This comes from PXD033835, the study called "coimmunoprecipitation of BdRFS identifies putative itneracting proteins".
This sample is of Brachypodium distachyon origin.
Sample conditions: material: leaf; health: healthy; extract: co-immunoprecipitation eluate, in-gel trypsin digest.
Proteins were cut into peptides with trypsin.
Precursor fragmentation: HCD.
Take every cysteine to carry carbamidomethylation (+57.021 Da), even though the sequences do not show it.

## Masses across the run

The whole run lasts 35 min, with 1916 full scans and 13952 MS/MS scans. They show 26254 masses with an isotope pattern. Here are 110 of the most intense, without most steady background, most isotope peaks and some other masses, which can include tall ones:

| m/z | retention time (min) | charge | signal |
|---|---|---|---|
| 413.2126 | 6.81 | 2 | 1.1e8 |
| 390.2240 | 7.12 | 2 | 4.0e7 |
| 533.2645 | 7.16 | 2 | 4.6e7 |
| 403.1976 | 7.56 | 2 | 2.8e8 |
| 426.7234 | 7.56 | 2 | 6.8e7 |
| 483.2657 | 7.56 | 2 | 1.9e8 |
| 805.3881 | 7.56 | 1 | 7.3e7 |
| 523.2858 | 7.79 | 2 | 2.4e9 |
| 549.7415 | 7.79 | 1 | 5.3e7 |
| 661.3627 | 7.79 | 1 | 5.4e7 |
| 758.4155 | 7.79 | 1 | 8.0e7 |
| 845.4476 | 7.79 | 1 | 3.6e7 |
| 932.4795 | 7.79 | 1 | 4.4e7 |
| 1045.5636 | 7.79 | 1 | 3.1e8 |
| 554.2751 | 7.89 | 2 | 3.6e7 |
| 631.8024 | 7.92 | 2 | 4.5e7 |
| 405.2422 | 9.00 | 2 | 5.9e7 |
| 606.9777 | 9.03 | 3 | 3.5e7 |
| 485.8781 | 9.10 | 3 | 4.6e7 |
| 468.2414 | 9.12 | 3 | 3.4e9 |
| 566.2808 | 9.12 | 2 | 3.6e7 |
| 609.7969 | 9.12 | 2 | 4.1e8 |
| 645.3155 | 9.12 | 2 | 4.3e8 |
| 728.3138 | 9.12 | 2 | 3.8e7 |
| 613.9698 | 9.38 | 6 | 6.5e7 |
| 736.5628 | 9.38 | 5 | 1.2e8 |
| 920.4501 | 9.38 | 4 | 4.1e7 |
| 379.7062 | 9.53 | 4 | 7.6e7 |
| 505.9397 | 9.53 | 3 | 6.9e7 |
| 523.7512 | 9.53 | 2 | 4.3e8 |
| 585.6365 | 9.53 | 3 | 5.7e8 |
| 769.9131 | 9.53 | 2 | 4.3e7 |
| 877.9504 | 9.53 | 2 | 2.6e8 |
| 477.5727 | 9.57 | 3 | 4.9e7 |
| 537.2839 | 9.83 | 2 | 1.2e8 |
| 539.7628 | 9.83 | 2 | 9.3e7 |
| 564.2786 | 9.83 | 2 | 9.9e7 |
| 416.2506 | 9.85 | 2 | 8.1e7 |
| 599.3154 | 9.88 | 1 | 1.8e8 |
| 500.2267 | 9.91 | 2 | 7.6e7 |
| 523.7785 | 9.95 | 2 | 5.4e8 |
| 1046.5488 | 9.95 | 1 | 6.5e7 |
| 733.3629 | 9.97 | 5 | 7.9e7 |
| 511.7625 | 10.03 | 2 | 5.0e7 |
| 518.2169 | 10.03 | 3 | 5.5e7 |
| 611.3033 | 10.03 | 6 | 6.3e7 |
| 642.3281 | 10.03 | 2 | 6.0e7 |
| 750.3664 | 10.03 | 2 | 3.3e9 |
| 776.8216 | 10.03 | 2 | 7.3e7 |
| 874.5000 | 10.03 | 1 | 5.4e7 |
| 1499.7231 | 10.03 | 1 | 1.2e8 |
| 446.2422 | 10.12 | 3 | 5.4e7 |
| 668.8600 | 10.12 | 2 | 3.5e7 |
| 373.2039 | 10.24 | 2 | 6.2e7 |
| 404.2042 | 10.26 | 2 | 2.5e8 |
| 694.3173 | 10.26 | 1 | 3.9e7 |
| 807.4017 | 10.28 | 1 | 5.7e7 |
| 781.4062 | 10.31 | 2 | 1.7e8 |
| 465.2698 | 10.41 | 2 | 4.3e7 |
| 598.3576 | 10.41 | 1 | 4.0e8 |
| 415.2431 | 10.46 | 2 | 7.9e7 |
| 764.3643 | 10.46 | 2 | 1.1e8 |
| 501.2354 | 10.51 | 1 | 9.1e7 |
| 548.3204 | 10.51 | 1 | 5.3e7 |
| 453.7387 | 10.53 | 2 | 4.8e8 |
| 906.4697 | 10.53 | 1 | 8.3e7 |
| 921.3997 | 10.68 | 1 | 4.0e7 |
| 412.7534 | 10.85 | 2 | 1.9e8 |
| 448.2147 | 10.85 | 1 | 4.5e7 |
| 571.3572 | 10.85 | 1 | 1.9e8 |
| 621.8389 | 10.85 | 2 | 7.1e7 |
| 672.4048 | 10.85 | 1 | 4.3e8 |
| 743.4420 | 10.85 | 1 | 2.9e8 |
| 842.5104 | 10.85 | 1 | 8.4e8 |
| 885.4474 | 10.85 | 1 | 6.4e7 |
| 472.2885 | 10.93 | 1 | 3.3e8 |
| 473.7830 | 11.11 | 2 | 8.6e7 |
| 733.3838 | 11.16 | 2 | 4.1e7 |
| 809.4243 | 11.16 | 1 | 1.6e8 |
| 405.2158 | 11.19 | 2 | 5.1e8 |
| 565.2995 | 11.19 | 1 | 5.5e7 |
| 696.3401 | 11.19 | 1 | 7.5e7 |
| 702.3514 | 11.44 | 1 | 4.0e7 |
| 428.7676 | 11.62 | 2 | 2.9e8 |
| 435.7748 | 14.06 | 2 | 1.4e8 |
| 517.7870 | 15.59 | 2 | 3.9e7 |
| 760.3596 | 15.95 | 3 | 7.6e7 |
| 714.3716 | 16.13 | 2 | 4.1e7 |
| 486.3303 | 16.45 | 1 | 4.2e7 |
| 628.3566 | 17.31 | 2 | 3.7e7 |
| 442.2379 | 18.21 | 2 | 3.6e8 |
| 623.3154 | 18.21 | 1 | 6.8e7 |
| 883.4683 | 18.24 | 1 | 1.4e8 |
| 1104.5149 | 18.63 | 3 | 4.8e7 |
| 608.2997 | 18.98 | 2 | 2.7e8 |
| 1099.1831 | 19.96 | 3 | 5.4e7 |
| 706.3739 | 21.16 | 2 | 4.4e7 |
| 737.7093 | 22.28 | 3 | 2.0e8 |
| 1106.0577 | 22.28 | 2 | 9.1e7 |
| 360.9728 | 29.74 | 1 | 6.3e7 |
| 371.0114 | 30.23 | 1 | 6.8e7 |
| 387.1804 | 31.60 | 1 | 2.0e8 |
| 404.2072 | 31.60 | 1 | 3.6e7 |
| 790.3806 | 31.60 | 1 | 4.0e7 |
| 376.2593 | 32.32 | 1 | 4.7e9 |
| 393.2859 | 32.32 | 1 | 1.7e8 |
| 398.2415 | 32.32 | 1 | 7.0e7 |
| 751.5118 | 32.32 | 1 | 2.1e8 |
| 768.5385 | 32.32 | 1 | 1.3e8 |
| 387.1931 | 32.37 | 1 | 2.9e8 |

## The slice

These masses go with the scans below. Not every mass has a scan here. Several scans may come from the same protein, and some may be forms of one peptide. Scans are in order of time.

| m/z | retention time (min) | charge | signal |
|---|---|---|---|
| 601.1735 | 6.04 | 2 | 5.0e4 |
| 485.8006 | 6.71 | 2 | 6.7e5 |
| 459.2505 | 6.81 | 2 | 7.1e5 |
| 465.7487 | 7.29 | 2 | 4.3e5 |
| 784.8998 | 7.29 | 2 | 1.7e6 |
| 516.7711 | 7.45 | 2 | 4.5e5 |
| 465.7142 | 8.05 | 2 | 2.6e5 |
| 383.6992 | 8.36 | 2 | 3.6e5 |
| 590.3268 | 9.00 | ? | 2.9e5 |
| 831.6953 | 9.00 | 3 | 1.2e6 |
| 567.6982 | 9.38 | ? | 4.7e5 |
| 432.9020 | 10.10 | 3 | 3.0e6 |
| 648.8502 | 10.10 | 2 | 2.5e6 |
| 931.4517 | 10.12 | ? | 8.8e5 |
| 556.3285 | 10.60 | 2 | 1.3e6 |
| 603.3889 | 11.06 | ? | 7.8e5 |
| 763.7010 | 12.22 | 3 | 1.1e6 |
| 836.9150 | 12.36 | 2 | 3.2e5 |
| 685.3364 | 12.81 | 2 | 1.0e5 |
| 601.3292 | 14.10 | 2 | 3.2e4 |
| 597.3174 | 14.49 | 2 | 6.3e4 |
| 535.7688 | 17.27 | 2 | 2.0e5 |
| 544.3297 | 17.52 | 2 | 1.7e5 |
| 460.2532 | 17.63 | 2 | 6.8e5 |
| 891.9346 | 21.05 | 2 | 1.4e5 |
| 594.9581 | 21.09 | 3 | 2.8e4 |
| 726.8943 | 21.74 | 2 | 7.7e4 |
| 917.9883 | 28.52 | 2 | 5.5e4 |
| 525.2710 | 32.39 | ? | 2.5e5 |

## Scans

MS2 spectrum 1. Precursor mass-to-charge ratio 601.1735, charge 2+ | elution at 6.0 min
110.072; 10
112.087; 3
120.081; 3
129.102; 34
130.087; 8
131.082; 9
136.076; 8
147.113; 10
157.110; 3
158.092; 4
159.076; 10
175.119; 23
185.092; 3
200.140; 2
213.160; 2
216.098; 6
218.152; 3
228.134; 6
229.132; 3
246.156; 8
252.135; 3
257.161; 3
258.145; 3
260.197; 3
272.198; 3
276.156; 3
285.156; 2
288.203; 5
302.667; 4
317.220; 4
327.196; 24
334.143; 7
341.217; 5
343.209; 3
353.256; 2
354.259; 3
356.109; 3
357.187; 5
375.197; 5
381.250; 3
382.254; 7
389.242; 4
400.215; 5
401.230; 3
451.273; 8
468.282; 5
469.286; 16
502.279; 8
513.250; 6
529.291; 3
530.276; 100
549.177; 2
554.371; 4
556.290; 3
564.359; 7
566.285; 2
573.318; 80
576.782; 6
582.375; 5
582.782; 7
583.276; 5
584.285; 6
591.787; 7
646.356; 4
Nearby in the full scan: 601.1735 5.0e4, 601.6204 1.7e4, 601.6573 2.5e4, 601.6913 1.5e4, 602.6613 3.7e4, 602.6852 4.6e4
First choice: no confident match

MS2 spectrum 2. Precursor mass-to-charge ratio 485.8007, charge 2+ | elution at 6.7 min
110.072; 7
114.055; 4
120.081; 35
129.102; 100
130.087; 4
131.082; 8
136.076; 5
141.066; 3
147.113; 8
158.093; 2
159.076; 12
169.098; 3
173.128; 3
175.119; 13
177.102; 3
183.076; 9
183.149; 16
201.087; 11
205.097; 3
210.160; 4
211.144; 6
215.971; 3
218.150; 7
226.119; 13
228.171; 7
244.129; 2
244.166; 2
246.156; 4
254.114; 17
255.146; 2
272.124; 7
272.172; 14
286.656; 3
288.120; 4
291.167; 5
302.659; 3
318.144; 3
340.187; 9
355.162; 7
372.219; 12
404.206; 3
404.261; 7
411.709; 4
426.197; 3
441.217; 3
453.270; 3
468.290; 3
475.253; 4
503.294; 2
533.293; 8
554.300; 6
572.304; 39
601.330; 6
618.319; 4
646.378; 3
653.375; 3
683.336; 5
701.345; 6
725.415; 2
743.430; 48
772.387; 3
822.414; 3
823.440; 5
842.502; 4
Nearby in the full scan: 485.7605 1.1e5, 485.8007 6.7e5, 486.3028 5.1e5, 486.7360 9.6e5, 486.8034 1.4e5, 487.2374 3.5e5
First choice: KVPIEIGSK (near certain)
Protein: Small ribosomal subunit protein uS7c (rps7, B3TN94)
Assignments:
- y1-H2O, 129.102
- y1-NH3, 130.087
- y1, 147.113
- b2-H2O, 210.160
- b2-NH3, 211.144
- b2, 228.171
- y3, 291.167
- y7++, 372.219
- y5, 533.293
- y6, 646.378
- y7-H2O, 725.415
- y7, 743.430
- y8, 842.502

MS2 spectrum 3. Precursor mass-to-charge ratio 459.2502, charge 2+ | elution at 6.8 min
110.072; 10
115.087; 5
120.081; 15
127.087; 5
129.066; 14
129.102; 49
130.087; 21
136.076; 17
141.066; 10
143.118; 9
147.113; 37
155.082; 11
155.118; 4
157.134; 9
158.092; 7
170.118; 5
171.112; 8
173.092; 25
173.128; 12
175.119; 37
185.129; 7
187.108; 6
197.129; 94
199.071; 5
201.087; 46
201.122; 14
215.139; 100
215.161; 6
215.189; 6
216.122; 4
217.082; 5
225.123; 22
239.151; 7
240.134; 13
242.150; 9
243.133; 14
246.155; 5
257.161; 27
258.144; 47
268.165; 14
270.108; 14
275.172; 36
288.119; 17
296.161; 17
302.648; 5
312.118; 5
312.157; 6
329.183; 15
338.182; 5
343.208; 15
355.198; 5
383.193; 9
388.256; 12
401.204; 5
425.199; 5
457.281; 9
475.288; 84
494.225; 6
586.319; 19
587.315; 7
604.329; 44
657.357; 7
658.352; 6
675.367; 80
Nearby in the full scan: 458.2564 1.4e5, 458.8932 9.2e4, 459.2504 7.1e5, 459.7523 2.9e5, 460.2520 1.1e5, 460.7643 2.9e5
First choice: ELAESIQK (near certain)
Protein: Malate dehydrogenase (LOC100841882, A0A0Q3GPP4)
Assignments:
- y1-H2O, 129.102
- y1-NH3, 130.087
- y1, 147.113
- int LA-CO, 157.134
- int AE-CO, 173.092
- int SI-CO, 173.128
- int LA, 185.129
- int ES-H2O, 199.071
- int AE, 201.087
- int SI, 201.122
- a2, 215.139
- int ES, 217.082
- b2-H2O, 225.123
- int IQ, 242.150
- b2, 243.133
- y2-H2O, 257.161
- y2-NH3, 258.144
- int AES-H2O, 270.108
- y2, 275.172
- int AES, 288.119
- b3-H2O, 296.161
- y6-H2O++, 329.183
- y3, 388.256
- int LAES, 401.204
- b4-H2O, 425.199
- y4-H2O, 457.281
- y4, 475.288
- y5-H2O, 586.319
- y5, 604.329
- y6-H2O, 657.357
- y6, 675.367

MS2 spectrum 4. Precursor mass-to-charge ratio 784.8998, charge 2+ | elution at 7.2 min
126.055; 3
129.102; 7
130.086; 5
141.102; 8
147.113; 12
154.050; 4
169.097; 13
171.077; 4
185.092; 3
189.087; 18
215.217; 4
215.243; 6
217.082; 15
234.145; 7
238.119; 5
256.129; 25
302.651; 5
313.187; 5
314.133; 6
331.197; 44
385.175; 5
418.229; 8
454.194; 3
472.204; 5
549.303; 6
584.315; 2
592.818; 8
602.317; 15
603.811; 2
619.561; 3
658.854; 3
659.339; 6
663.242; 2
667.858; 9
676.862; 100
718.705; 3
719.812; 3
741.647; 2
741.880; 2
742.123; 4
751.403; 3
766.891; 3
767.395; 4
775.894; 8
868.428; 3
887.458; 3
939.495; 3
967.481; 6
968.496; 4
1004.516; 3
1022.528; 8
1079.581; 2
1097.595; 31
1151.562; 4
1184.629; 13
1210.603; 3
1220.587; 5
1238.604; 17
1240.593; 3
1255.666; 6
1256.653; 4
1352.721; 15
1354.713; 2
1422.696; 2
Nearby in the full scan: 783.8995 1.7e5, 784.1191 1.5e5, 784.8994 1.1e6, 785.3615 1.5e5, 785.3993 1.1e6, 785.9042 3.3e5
First choice: SEPASPIREPSSPSK (likely)
Assignments:
- y1-H2O, 129.102
- y1-NH3, 130.086
- int PA-CO, 141.102
- y1, 147.113
- int PA, 169.097
- int SP, 185.092
- a2, 189.087
- b2, 217.082
- y2, 234.145
- int PAS-H2O, 238.119
- int PAS, 256.129
- y3-H2O, 313.187
- b3, 314.133
- y3, 331.197
- b4, 385.175
- y4, 418.229
- b5-H2O, 454.194
- b5, 472.204
- y10++, 549.303
- y11++, 592.818
- y6, 602.317
- y13-H2O++, 667.858
- y13++, 676.862
- prec-H2O++, 775.894
- y8, 887.458
- a9, 939.495
- b9, 967.481
- y10-H2O, 1079.581
- y10, 1097.595
- b11, 1151.562
- y11, 1184.629
- a12, 1210.603
- b12-H2O, 1220.587
- b12, 1238.604
- y12, 1255.666
- y13, 1352.721
- b14, 1422.696

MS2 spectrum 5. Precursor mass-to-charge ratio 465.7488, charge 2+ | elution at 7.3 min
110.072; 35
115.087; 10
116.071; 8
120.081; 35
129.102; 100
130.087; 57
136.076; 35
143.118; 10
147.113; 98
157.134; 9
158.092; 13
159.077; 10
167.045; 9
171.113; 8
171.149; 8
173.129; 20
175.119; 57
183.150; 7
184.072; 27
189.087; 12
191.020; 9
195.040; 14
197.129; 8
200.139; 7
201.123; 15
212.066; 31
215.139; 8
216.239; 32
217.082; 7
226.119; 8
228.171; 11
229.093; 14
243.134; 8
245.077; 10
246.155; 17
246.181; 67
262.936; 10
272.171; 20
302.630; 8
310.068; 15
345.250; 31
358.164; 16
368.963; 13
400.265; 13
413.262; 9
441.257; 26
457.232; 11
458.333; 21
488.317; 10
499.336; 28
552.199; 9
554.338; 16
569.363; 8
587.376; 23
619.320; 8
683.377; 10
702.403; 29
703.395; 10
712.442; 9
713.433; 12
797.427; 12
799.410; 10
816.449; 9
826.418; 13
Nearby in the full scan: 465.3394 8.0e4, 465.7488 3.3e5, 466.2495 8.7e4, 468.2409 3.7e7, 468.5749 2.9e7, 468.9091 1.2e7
First choice: NNDELVVK (near certain)
Protein: U3 small nucleolar RNA-associated protein 18 homolog (LOC100834791, I1HH75)
Assignments:
- y1-H2O, 129.102
- y1-NH3, 130.087
- y1, 147.113
- b2-NH3, 212.066
- y2-H2O, 228.171
- b2, 229.093
- y2, 246.181
- y3, 345.250
- int DEL, 358.164
- prec-NH3++, 457.232
- y4, 458.333
- y5-H2O, 569.363
- y5, 587.376
- y6, 702.403
- y7, 816.449

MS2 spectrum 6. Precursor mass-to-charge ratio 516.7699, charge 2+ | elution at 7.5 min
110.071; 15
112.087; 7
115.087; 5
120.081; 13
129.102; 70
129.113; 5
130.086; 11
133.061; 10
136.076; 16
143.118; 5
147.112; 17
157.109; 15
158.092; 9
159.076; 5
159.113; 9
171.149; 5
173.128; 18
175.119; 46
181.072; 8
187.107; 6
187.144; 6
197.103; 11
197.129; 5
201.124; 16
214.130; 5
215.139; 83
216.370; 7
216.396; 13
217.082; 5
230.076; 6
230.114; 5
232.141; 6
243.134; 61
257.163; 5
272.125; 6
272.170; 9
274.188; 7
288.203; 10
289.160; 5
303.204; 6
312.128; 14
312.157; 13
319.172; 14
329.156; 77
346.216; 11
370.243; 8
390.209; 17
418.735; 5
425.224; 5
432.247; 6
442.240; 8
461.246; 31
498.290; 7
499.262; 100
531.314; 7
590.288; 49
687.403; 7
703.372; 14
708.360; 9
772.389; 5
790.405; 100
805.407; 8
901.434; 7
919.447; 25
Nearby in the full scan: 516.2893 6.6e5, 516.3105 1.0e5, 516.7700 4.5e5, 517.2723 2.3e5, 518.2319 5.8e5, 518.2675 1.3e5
First choice: IESIEAAGSR (near certain)
Protein: BAH domain-containing protein (LOC100825334, I1H2Z1)
Assignments:
- immonium R-NH3, 112.087
- immonium R, 129.113
- y1-H2O, 157.109
- y1-NH3, 158.092
- int SI-CO, 173.128
- y1, 175.119
- int SI, 201.124
- a2, 215.139
- int ES, 217.082
- b2, 243.134
- int EAA, 272.125
- b3-H2O, 312.157
- y3, 319.172
- y4, 390.209
- y5, 461.246
- y6, 590.288
- y7, 703.372
- y8-H2O, 772.389
- y8, 790.405
- y9-H2O, 901.434
- y9, 919.447

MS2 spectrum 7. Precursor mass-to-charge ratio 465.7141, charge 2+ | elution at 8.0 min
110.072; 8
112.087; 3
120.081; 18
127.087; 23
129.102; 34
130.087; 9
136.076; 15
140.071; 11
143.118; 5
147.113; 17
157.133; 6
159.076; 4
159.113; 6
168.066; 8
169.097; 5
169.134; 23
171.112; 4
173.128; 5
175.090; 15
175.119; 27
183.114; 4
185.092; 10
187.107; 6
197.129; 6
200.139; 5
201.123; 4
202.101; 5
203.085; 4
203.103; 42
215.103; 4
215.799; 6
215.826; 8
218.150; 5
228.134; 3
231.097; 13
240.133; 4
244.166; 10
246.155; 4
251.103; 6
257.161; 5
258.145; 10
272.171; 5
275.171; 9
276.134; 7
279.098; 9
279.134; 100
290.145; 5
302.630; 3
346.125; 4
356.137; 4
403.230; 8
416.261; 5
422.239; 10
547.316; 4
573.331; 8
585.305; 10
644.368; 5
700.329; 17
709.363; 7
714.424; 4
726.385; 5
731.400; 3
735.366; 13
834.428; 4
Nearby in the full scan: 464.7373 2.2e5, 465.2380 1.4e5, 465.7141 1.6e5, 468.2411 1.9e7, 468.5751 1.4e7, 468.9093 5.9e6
First choice: TEDYFQK (near certain)
Protein: Photosystem I subunit O (LOC100840579, I1IXJ8)
Assignments:
- immonium F, 120.081
- y1-H2O, 129.102
- y1-NH3, 130.087
- immonium Y, 136.076
- y1, 147.113
- a2, 203.103
- b2, 231.097
- y2-H2O, 257.161
- y2-NH3, 258.145
- y2, 275.171
- b3, 346.125
- y3, 422.239
- y4, 585.305
- y5, 700.329

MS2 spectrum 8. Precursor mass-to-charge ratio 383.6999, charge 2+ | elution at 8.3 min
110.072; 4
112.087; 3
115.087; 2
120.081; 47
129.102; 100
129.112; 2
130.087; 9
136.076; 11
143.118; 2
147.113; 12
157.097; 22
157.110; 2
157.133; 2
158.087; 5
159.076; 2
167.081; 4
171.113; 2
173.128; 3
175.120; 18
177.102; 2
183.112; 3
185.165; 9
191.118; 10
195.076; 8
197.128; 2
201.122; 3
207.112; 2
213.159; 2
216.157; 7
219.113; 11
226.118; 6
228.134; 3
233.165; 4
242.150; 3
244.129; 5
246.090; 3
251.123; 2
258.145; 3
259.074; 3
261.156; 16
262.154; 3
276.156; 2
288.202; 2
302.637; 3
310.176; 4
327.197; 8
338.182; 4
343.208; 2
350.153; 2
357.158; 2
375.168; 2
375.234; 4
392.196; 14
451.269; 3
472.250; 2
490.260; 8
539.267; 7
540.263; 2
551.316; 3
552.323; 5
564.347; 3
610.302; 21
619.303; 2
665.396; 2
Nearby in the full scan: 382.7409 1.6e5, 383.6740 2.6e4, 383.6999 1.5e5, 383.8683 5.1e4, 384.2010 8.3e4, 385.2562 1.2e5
First choice: GVAFMNK (very likely)
Protein: Malate dehydrogenase (LOC100841882, A0A0Q3GPP4)
Assignments:
- immonium F, 120.081
- a2, 129.102
- y1-NH3, 130.087
- int VA-CO, 143.118
- y1, 147.113
- b2, 157.097
- int VA, 171.113
- int AF-CO, 191.118
- int AF, 219.113
- b3, 228.134
- y2-NH3, 244.129
- int MN, 246.090
- y2, 261.156
- int AFM, 350.153
- y3-NH3, 375.168
- y3, 392.196
- y4, 539.267
- y5, 610.302

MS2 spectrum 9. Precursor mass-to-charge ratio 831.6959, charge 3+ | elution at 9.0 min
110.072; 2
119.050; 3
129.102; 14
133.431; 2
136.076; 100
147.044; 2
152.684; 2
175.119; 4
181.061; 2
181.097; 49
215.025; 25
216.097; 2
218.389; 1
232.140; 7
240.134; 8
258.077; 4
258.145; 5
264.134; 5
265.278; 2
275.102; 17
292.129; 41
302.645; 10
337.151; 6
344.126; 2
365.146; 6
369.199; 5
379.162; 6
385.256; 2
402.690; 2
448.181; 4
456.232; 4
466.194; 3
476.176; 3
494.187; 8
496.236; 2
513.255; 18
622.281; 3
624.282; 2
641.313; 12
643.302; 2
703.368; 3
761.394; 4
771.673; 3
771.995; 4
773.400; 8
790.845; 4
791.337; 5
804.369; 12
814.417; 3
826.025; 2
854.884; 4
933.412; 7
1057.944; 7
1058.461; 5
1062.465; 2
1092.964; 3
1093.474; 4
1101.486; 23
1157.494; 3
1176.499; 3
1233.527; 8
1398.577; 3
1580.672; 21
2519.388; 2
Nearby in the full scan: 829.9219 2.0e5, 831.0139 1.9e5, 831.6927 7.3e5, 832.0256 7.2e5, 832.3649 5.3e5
First choice: YQSGGYEKPSYGGGEEYQGSHGR (near certain)
Protein: Uncharacterized protein (LOC100831623, I1GZI2)
Assignments:
- immonium H, 110.072
- immonium Y, 136.076
- y1, 175.119
- int QS, 216.097
- y2, 232.140
- int EK-H2O, 240.134
- int EK, 258.145
- a2, 264.134
- b2-NH3, 275.102
- b2, 292.129
- int SGGY, 365.146
- y3, 369.199
- b3, 379.162
- y7++, 402.690
- y4, 456.232
- b5-NH3, 476.176
- y5, 513.255
- y6-NH3, 624.282
- y6, 641.313
- y15++, 790.845
- y7, 804.369
- prec-NH3+++, 826.025
- y16++, 854.884
- y8, 933.412
- y20++, 1057.944
- y9, 1062.465
- y21-NH3++, 1092.964
- y21-NH3++ isotope, 1093.474
- y21++, 1101.486
- y11, 1176.499
- y12, 1233.527
- y15, 1580.672

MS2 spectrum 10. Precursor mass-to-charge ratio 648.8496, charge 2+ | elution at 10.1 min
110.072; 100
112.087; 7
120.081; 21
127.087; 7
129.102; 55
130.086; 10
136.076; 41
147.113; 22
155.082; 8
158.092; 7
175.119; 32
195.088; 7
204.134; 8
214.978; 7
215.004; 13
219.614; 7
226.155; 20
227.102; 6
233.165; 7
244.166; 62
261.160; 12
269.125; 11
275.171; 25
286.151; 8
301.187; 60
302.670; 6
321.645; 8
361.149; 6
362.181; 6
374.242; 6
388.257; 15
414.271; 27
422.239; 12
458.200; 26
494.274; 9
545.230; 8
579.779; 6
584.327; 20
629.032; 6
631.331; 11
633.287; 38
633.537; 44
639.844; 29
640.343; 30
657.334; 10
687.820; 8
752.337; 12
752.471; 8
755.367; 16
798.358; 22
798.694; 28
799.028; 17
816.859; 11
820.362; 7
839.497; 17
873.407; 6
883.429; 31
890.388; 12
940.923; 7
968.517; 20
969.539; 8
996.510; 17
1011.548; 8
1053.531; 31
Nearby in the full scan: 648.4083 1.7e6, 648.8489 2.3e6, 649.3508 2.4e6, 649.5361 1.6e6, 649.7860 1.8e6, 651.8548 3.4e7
First choice: ERGDSPLQLGPK (near certain)
Protein: MPBQ/MBSQ family SAM-binding methyltransferase profile domain-containing protein (LOC100837610, I1IGE7)
Assignments:
- immonium R-NH3, 112.087
- y1-H2O, 129.102
- y1-NH3, 130.086
- y1, 147.113
- y2-H2O, 226.155
- y2, 244.166
- b2-NH3, 269.125
- b2, 286.151
- y3, 301.187
- b6++, 321.645
- y4, 414.271
- b4, 458.200
- b5, 545.230
- y11++, 584.327
- prec-H2O++, 639.844
- prec-H2O++ isotope, 640.343
- y7, 752.471
- b7, 755.367
- y8, 839.497
- b8, 883.429
- a9, 968.517
- b9, 996.510
- y10, 1011.548
- b10, 1053.531

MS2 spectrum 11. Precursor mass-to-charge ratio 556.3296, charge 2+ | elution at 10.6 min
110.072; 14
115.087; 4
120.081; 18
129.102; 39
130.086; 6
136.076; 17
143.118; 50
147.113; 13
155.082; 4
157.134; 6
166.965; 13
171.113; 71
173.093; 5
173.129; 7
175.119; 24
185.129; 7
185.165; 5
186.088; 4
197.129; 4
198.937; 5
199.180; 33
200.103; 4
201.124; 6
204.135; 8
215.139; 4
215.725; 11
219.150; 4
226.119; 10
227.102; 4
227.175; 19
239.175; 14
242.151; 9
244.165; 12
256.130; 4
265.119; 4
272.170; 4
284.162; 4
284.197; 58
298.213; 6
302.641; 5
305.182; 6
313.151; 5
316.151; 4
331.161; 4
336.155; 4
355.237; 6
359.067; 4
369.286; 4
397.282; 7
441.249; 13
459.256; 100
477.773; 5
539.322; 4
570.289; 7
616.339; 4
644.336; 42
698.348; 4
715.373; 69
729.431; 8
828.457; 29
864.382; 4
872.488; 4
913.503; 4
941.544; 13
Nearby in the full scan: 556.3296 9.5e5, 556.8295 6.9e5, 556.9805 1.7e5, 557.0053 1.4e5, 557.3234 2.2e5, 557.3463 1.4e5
First choice: AVLLAGQPGTGK (near certain)
Protein: RuvB-like helicase (LOC100840397, I1GT06)
Assignments:
- y1-H2O, 129.102
- y1-NH3, 130.086
- a2, 143.118
- y1, 147.113
- int PG, 155.082
- int LA-CO, 157.134
- b2, 171.113
- int LA, 185.129
- int GQ, 186.088
- int LL-CO, 199.180
- y2, 204.135
- int QP, 226.119
- int LL, 227.175
- int LAG, 242.151
- int PGT, 256.130
- b3, 284.197
- int LLA, 298.213
- y3, 305.182
- int PGTG, 313.151
- int LLAG, 355.237
- a4, 369.286
- b4, 397.282
- y5-H2O, 441.249
- y5, 459.256
- y6-NH3, 570.289
- y7, 644.336
- y8-NH3, 698.348
- y8, 715.373
- y9, 828.457
- y10, 941.544

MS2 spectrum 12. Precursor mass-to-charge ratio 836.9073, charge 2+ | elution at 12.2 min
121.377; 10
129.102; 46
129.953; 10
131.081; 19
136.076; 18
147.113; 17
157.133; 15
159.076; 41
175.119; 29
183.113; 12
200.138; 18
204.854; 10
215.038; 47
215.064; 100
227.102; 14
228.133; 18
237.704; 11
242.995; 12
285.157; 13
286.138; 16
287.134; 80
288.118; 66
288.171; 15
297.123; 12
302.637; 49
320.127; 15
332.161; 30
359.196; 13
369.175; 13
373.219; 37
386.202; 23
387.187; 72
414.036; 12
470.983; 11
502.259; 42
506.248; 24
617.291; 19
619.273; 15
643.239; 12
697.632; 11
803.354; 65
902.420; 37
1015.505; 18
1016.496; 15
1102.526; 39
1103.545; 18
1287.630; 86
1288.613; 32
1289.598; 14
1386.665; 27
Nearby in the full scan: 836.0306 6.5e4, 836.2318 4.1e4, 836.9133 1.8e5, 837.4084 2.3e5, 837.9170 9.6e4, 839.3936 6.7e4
First choice: SAQVGQSLVGEDEPTR (very likely)
Protein: Cleavage and polyadenylation specificity factor 160 kDa subunit (LOC100831691, I1IWJ9)
Assignments:
- a2, 131.081
- b2, 159.076
- y1, 175.119
- int QV-CO, 200.138
- int EP, 227.102
- int QV, 228.133
- int QVG, 285.157
- int VGE, 286.138
- b3, 287.134
- b4-NH3, 369.175
- y3, 373.219
- b4, 386.202
- y4, 502.259
- y5, 617.291
- y7, 803.354
- y8, 902.420
- y9, 1015.505
- y10, 1102.526

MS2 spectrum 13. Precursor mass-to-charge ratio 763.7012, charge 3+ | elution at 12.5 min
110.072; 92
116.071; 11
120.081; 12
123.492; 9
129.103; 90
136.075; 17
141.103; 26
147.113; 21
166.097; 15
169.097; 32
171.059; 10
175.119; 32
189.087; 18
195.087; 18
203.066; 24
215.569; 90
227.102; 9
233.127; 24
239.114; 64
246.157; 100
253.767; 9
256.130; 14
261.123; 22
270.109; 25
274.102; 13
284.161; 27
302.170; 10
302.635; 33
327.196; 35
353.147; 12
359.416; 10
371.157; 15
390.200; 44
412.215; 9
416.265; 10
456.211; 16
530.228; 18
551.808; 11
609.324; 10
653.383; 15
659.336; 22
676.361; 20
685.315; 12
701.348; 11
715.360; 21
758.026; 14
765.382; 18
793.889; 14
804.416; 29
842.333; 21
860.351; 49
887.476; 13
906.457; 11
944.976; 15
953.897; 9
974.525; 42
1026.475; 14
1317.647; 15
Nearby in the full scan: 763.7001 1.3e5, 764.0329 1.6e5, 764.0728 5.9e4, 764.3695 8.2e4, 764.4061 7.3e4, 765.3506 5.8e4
First choice: HTAGSFSGDPDDKGIQTTLDAR (very likely)
Protein: Calreticulin (LOC100838375, I1HHV5)
Assignments:
- immonium H, 110.072
- immonium F, 120.081
- y1, 175.119
- b2, 239.114
- y2, 246.157
- int GDP, 270.109
- int PDDK, 456.211
- y10++, 551.808
- y11++, 609.324
- y6-NH3, 659.336
- y6, 676.361
- y13++, 715.360
- prec-NH3+++, 758.026
- y7, 804.416
- b9-H2O, 842.333
- b9, 860.351
- y9, 974.525

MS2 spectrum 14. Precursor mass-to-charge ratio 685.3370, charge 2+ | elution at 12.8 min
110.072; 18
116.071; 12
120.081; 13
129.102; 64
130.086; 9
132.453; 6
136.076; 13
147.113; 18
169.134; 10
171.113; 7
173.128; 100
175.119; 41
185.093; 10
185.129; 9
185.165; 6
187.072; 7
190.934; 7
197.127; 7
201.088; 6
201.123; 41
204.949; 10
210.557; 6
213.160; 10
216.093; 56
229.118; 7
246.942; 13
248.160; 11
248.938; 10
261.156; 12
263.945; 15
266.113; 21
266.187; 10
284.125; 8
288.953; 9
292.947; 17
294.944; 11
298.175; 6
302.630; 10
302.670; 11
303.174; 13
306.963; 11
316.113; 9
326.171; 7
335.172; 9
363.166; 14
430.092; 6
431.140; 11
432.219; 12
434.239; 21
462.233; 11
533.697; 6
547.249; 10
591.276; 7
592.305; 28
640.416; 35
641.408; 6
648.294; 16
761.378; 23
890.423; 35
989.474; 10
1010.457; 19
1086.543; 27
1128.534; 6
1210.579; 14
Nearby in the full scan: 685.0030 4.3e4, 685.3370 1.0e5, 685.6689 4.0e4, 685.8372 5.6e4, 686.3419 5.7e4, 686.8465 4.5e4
First choice: EGPPVELTDEQR (near certain)
Protein: Pre-mRNA-processing factor 17 (LOC100842063, I1H4S2)
Assignments:
- y1, 175.119
- b2, 187.072
- b3-H2O, 266.113
- b3, 284.125
- y2, 303.174
- int PVE, 326.171
- b4-H2O, 363.166
- y3, 432.219
- b5-H2O, 462.233
- y4, 547.249
- b6-H2O, 591.276
- y10++, 592.305
- y5, 648.294
- y6, 761.378
- y7, 890.423
- y9, 1086.543

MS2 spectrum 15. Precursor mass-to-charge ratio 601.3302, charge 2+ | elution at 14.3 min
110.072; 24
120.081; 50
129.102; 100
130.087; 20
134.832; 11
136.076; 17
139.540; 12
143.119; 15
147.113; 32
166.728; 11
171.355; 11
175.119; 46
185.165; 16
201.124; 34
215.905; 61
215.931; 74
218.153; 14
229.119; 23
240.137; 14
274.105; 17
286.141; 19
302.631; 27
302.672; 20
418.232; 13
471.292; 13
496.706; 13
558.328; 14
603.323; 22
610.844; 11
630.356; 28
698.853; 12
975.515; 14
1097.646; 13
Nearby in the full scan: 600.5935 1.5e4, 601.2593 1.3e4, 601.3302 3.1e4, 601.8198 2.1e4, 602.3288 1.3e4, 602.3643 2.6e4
First choice: no confident match

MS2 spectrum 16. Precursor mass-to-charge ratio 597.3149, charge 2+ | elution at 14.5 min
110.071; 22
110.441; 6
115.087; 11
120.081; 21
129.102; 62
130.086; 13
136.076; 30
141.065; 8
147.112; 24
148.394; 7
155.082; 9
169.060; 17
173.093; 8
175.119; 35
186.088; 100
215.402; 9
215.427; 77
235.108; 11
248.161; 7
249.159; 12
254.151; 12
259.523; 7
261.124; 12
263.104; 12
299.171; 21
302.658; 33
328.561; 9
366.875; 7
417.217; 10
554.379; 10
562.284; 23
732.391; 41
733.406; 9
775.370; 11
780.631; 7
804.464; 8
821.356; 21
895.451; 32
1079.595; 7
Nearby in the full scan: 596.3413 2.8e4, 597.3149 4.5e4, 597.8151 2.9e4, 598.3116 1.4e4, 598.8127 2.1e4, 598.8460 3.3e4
First choice: ANLYGLGEQTK (very likely)
Protein: alpha-glucosidase (LOC100824447, A0A0Q3JH50)
Assignments:
- y1-H2O, 129.102
- y1-NH3, 130.086
- immonium Y, 136.076
- y1, 147.112
- b2-NH3, 169.060
- b2, 186.088
- y2, 248.161
- b3, 299.171
- y5, 562.284
- y7, 732.391
- y8, 895.451

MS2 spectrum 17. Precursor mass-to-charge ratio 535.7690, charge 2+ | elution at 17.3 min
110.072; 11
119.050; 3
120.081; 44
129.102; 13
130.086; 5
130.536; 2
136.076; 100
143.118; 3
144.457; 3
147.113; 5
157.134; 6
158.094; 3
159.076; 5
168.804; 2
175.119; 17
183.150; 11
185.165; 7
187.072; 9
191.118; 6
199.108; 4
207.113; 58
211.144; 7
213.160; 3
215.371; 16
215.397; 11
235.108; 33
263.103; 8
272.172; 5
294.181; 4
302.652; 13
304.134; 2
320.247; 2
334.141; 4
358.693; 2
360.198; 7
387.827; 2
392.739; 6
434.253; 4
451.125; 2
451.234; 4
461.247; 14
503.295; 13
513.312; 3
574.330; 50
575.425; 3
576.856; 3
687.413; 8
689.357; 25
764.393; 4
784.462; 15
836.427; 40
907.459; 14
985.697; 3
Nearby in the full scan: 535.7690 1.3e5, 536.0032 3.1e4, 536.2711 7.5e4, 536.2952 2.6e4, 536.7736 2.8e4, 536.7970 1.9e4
First choice: YAFDASQLR (near certain)
Protein: Helicase ATP-binding domain-containing protein (LOC100845695, I1ICZ5)
Assignments:
- immonium F, 120.081
- immonium Y, 136.076
- y1-NH3, 158.094
- int AS, 159.076
- y1, 175.119
- int DA, 187.072
- a2, 207.113
- b2, 235.108
- int FD, 263.103
- int AFD, 334.141
- y4, 503.295
- y5, 574.330
- y6, 689.357
- y7, 836.427
- y8, 907.459

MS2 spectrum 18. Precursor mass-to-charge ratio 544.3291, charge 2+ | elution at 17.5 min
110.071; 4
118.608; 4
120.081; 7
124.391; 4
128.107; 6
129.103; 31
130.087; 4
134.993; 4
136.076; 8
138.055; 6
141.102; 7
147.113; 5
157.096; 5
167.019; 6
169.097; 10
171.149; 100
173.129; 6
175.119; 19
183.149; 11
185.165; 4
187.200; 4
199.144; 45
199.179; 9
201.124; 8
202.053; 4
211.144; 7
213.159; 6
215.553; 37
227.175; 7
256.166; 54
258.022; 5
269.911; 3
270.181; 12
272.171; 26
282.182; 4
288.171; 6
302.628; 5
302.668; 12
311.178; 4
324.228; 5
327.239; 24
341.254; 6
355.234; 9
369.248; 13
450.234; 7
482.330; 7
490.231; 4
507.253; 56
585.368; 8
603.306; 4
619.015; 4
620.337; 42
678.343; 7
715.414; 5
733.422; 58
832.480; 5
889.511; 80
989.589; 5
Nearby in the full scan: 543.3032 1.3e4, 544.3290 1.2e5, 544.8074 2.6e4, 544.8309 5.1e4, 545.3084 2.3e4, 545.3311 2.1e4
First choice: VVGVLLGTSSR (near certain)
Protein: MPN domain-containing protein (LOC100825567, I1J2Y6)
Assignments:
- int VG-CO, 129.103
- int VG, 157.096
- a2, 171.149
- y1, 175.119
- int VL-CO, 185.165
- b2, 199.144
- int LL-CO, 199.179
- int VL, 213.159
- int LL, 227.175
- b3, 256.166
- int GVL, 270.181
- a4, 327.239
- b4, 355.234
- int VGVL, 369.248
- y4, 450.234
- y5, 507.253
- y6-NH3, 603.306
- y6, 620.337
- y7-H2O, 715.414
- y7, 733.422
- y9, 889.511

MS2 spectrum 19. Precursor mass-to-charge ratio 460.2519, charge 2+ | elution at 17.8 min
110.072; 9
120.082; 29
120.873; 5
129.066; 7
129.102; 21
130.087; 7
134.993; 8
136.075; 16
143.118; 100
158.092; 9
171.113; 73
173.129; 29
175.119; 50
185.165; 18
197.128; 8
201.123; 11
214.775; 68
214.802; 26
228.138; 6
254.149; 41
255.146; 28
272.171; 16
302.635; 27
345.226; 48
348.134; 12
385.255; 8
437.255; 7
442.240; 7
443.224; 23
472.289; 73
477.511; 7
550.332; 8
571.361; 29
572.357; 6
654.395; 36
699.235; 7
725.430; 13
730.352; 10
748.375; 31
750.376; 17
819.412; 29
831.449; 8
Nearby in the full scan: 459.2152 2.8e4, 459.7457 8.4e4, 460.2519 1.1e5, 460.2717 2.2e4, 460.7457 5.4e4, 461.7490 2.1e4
First choice: unknown

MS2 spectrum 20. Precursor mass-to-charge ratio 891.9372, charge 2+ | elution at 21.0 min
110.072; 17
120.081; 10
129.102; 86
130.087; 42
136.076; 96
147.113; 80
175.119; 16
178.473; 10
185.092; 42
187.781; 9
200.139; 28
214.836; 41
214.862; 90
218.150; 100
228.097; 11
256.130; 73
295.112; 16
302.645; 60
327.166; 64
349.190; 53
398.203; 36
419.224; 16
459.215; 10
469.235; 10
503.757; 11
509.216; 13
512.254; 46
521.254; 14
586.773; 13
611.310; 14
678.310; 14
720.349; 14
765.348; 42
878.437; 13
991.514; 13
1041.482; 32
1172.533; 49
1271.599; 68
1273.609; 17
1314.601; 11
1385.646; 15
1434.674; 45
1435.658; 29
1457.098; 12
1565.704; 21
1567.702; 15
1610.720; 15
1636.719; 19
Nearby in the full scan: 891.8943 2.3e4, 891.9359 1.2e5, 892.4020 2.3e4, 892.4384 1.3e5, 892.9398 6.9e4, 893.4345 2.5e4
First choice: [+42.0106]-AAAAAAGTREEMVYMAK (near certain)
Protein: GF14c1 protein (LOC100821125, I1I805)
Assignments:
- y1-H2O, 129.102
- y1-NH3, 130.087
- immonium Y, 136.076
- y1, 147.113
- b2, 185.092
- y2-H2O, 200.139
- y2, 218.150
- b3, 256.130
- int YM, 295.112
- b4, 327.166
- y3, 349.190
- b5, 398.203
- b6, 469.235
- y4, 512.254
- b11++, 521.254
- b12++, 586.773
- b11, 1041.482
- b12, 1172.533
- b13, 1271.599
- y11, 1314.601
- y12, 1385.646
- b14, 1434.674
- b15, 1565.704
- b16, 1636.719

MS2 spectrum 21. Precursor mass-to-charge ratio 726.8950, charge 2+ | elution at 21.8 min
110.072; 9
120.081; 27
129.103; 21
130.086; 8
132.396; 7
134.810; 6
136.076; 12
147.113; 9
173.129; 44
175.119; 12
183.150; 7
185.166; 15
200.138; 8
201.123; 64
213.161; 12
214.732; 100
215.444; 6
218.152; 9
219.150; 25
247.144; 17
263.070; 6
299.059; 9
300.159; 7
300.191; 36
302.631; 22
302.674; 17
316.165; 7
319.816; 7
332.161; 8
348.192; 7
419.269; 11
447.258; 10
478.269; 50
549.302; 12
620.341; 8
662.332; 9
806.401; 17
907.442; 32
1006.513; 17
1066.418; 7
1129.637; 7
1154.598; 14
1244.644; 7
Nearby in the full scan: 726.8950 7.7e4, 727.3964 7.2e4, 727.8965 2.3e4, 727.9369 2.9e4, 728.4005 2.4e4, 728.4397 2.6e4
First choice: SIVFVTGEAAPYAK (near certain)
Protein: Starch synthase, chloroplastic/amyloplastic (LOC100826095, I1H0T2)
Assignments:
- immonium F, 120.081
- y1-H2O, 129.103
- y1-NH3, 130.086
- immonium Y, 136.076
- y1, 147.113
- a2, 173.129
- int IV-CO, 185.166
- y2-H2O, 200.138
- b2, 201.123
- int IV, 213.161
- y2, 218.152
- int VF-CO, 219.150
- int VF, 247.144
- b3, 300.191
- int APY, 332.161
- int FVT, 348.192
- b4, 447.258
- y4, 478.269
- y5, 549.302
- y6, 620.341
- y8, 806.401
- y9, 907.442
- y10, 1006.513

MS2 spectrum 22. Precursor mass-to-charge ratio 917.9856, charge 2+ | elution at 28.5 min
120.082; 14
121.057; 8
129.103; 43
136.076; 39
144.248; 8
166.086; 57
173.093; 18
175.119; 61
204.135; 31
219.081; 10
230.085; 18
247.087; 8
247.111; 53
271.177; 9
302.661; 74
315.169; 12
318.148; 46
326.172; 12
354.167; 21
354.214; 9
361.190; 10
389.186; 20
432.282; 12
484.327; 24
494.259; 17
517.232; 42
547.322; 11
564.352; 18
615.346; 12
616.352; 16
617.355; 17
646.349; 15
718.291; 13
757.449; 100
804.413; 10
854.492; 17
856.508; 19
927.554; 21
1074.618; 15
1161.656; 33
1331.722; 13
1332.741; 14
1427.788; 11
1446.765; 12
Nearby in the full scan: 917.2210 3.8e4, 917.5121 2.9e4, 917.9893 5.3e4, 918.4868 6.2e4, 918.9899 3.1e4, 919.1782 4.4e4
First choice: VM[+15.9949]AADGLSFAVPIDSVVK (near certain)
Protein: PDZ domain-containing protein (LOC100822885, A0A0Q3EMK4)
Assignments:
- immonium F, 120.082
- y1-H2O, 129.103
- b2, 247.111
- b3, 318.148
- int PID, 326.172
- a4, 361.190
- b4, 389.186
- y4, 432.282
- y7, 757.449
- y8, 856.508
- y9, 927.554
- y10, 1074.618
- y11, 1161.656
- y14, 1446.765

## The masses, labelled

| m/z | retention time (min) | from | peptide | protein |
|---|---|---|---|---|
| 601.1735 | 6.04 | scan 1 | unassigned | - |
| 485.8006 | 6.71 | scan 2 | KVPIEIGSK | rps7 |
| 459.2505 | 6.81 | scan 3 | ELAESIQK | Malate dehydrogenase (A0A0Q3GPP4) |
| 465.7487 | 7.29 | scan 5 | NNDELVVK | U3 small nucleolar RNA-associated protein 18 homolog (I1HH75) |
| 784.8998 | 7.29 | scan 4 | SEPASPIREPSSPSK (uncertain) | - |
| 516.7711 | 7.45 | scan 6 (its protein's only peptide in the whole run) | IESIEAAGSR | BAH domain-containing protein (I1H2Z1) (rests on one peptide) |
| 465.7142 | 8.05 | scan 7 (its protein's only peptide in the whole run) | TEDYFQK | Photosystem I subunit O (I1IXJ8) (rests on one peptide) |
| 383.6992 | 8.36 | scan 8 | GVAFMNK | Malate dehydrogenase (A0A0Q3GPP4) |
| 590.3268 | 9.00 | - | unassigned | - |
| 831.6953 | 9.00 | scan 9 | YQSGGYEKPSYGGGEEYQGSHGR | Uncharacterized protein (I1GZI2) |
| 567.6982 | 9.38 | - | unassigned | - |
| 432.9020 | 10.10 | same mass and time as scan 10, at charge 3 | ERGDSPLQLGPK | MPBQ/MBSQ family SAM-binding methyltransferase profile domain-containing protein (I1IGE7) |
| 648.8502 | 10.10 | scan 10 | ERGDSPLQLGPK | MPBQ/MBSQ family SAM-binding methyltransferase profile domain-containing protein (I1IGE7) |
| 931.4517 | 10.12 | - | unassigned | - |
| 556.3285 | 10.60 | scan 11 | AVLLAGQPGTGK | RuvB-like helicase (I1GT06) |
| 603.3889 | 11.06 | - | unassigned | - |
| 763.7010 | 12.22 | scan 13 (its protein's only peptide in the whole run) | HTAGSFSGDPDDKGIQTTLDAR | Calreticulin (I1HHV5) (rests on one peptide) |
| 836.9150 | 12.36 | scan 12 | SAQVGQSLVGEDEPTR | Cleavage and polyadenylation specificity factor 160 kDa subunit (I1IWJ9) |
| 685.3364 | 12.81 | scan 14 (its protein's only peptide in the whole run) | EGPPVELTDEQR | Pre-mRNA-processing factor 17 (I1H4S2) (rests on one peptide) |
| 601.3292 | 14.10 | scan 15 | unassigned | - |
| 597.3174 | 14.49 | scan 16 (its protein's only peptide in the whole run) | ANLYGLGEQTK | alpha-glucosidase (A0A0Q3JH50) (rests on one peptide) |
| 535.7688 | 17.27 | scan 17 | YAFDASQLR | Helicase ATP-binding domain-containing protein (I1ICZ5) |
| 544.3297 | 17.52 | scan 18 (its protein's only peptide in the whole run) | VVGVLLGTSSR | MPN domain-containing protein (I1J2Y6) (rests on one peptide) |
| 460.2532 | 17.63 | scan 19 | unassigned | - |
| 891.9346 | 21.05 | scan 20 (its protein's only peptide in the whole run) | [+42.0106]-AAAAAAGTREEMVYMAK | GF14c1 protein (I1I805) (rests on one peptide) |
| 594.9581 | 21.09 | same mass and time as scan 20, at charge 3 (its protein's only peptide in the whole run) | [+42.0106]-AAAAAAGTREEMVYMAK | GF14c1 protein (I1I805) (rests on one peptide) |
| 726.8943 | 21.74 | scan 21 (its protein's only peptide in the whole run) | SIVFVTGEAAPYAK | Starch synthase, chloroplastic/amyloplastic (I1H0T2) (rests on one peptide) |
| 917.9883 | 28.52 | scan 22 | VM[+15.9949]AADGLSFAVPIDSVVK | PDZ domain-containing protein (A0A0Q3EMK4) |
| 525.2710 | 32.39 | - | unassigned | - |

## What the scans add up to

- Scans 3 and 8: 2 peptides of Malate dehydrogenase (LOC100841882, A0A0Q3GPP4). These scans cover residues 345-359 of its 359 residues.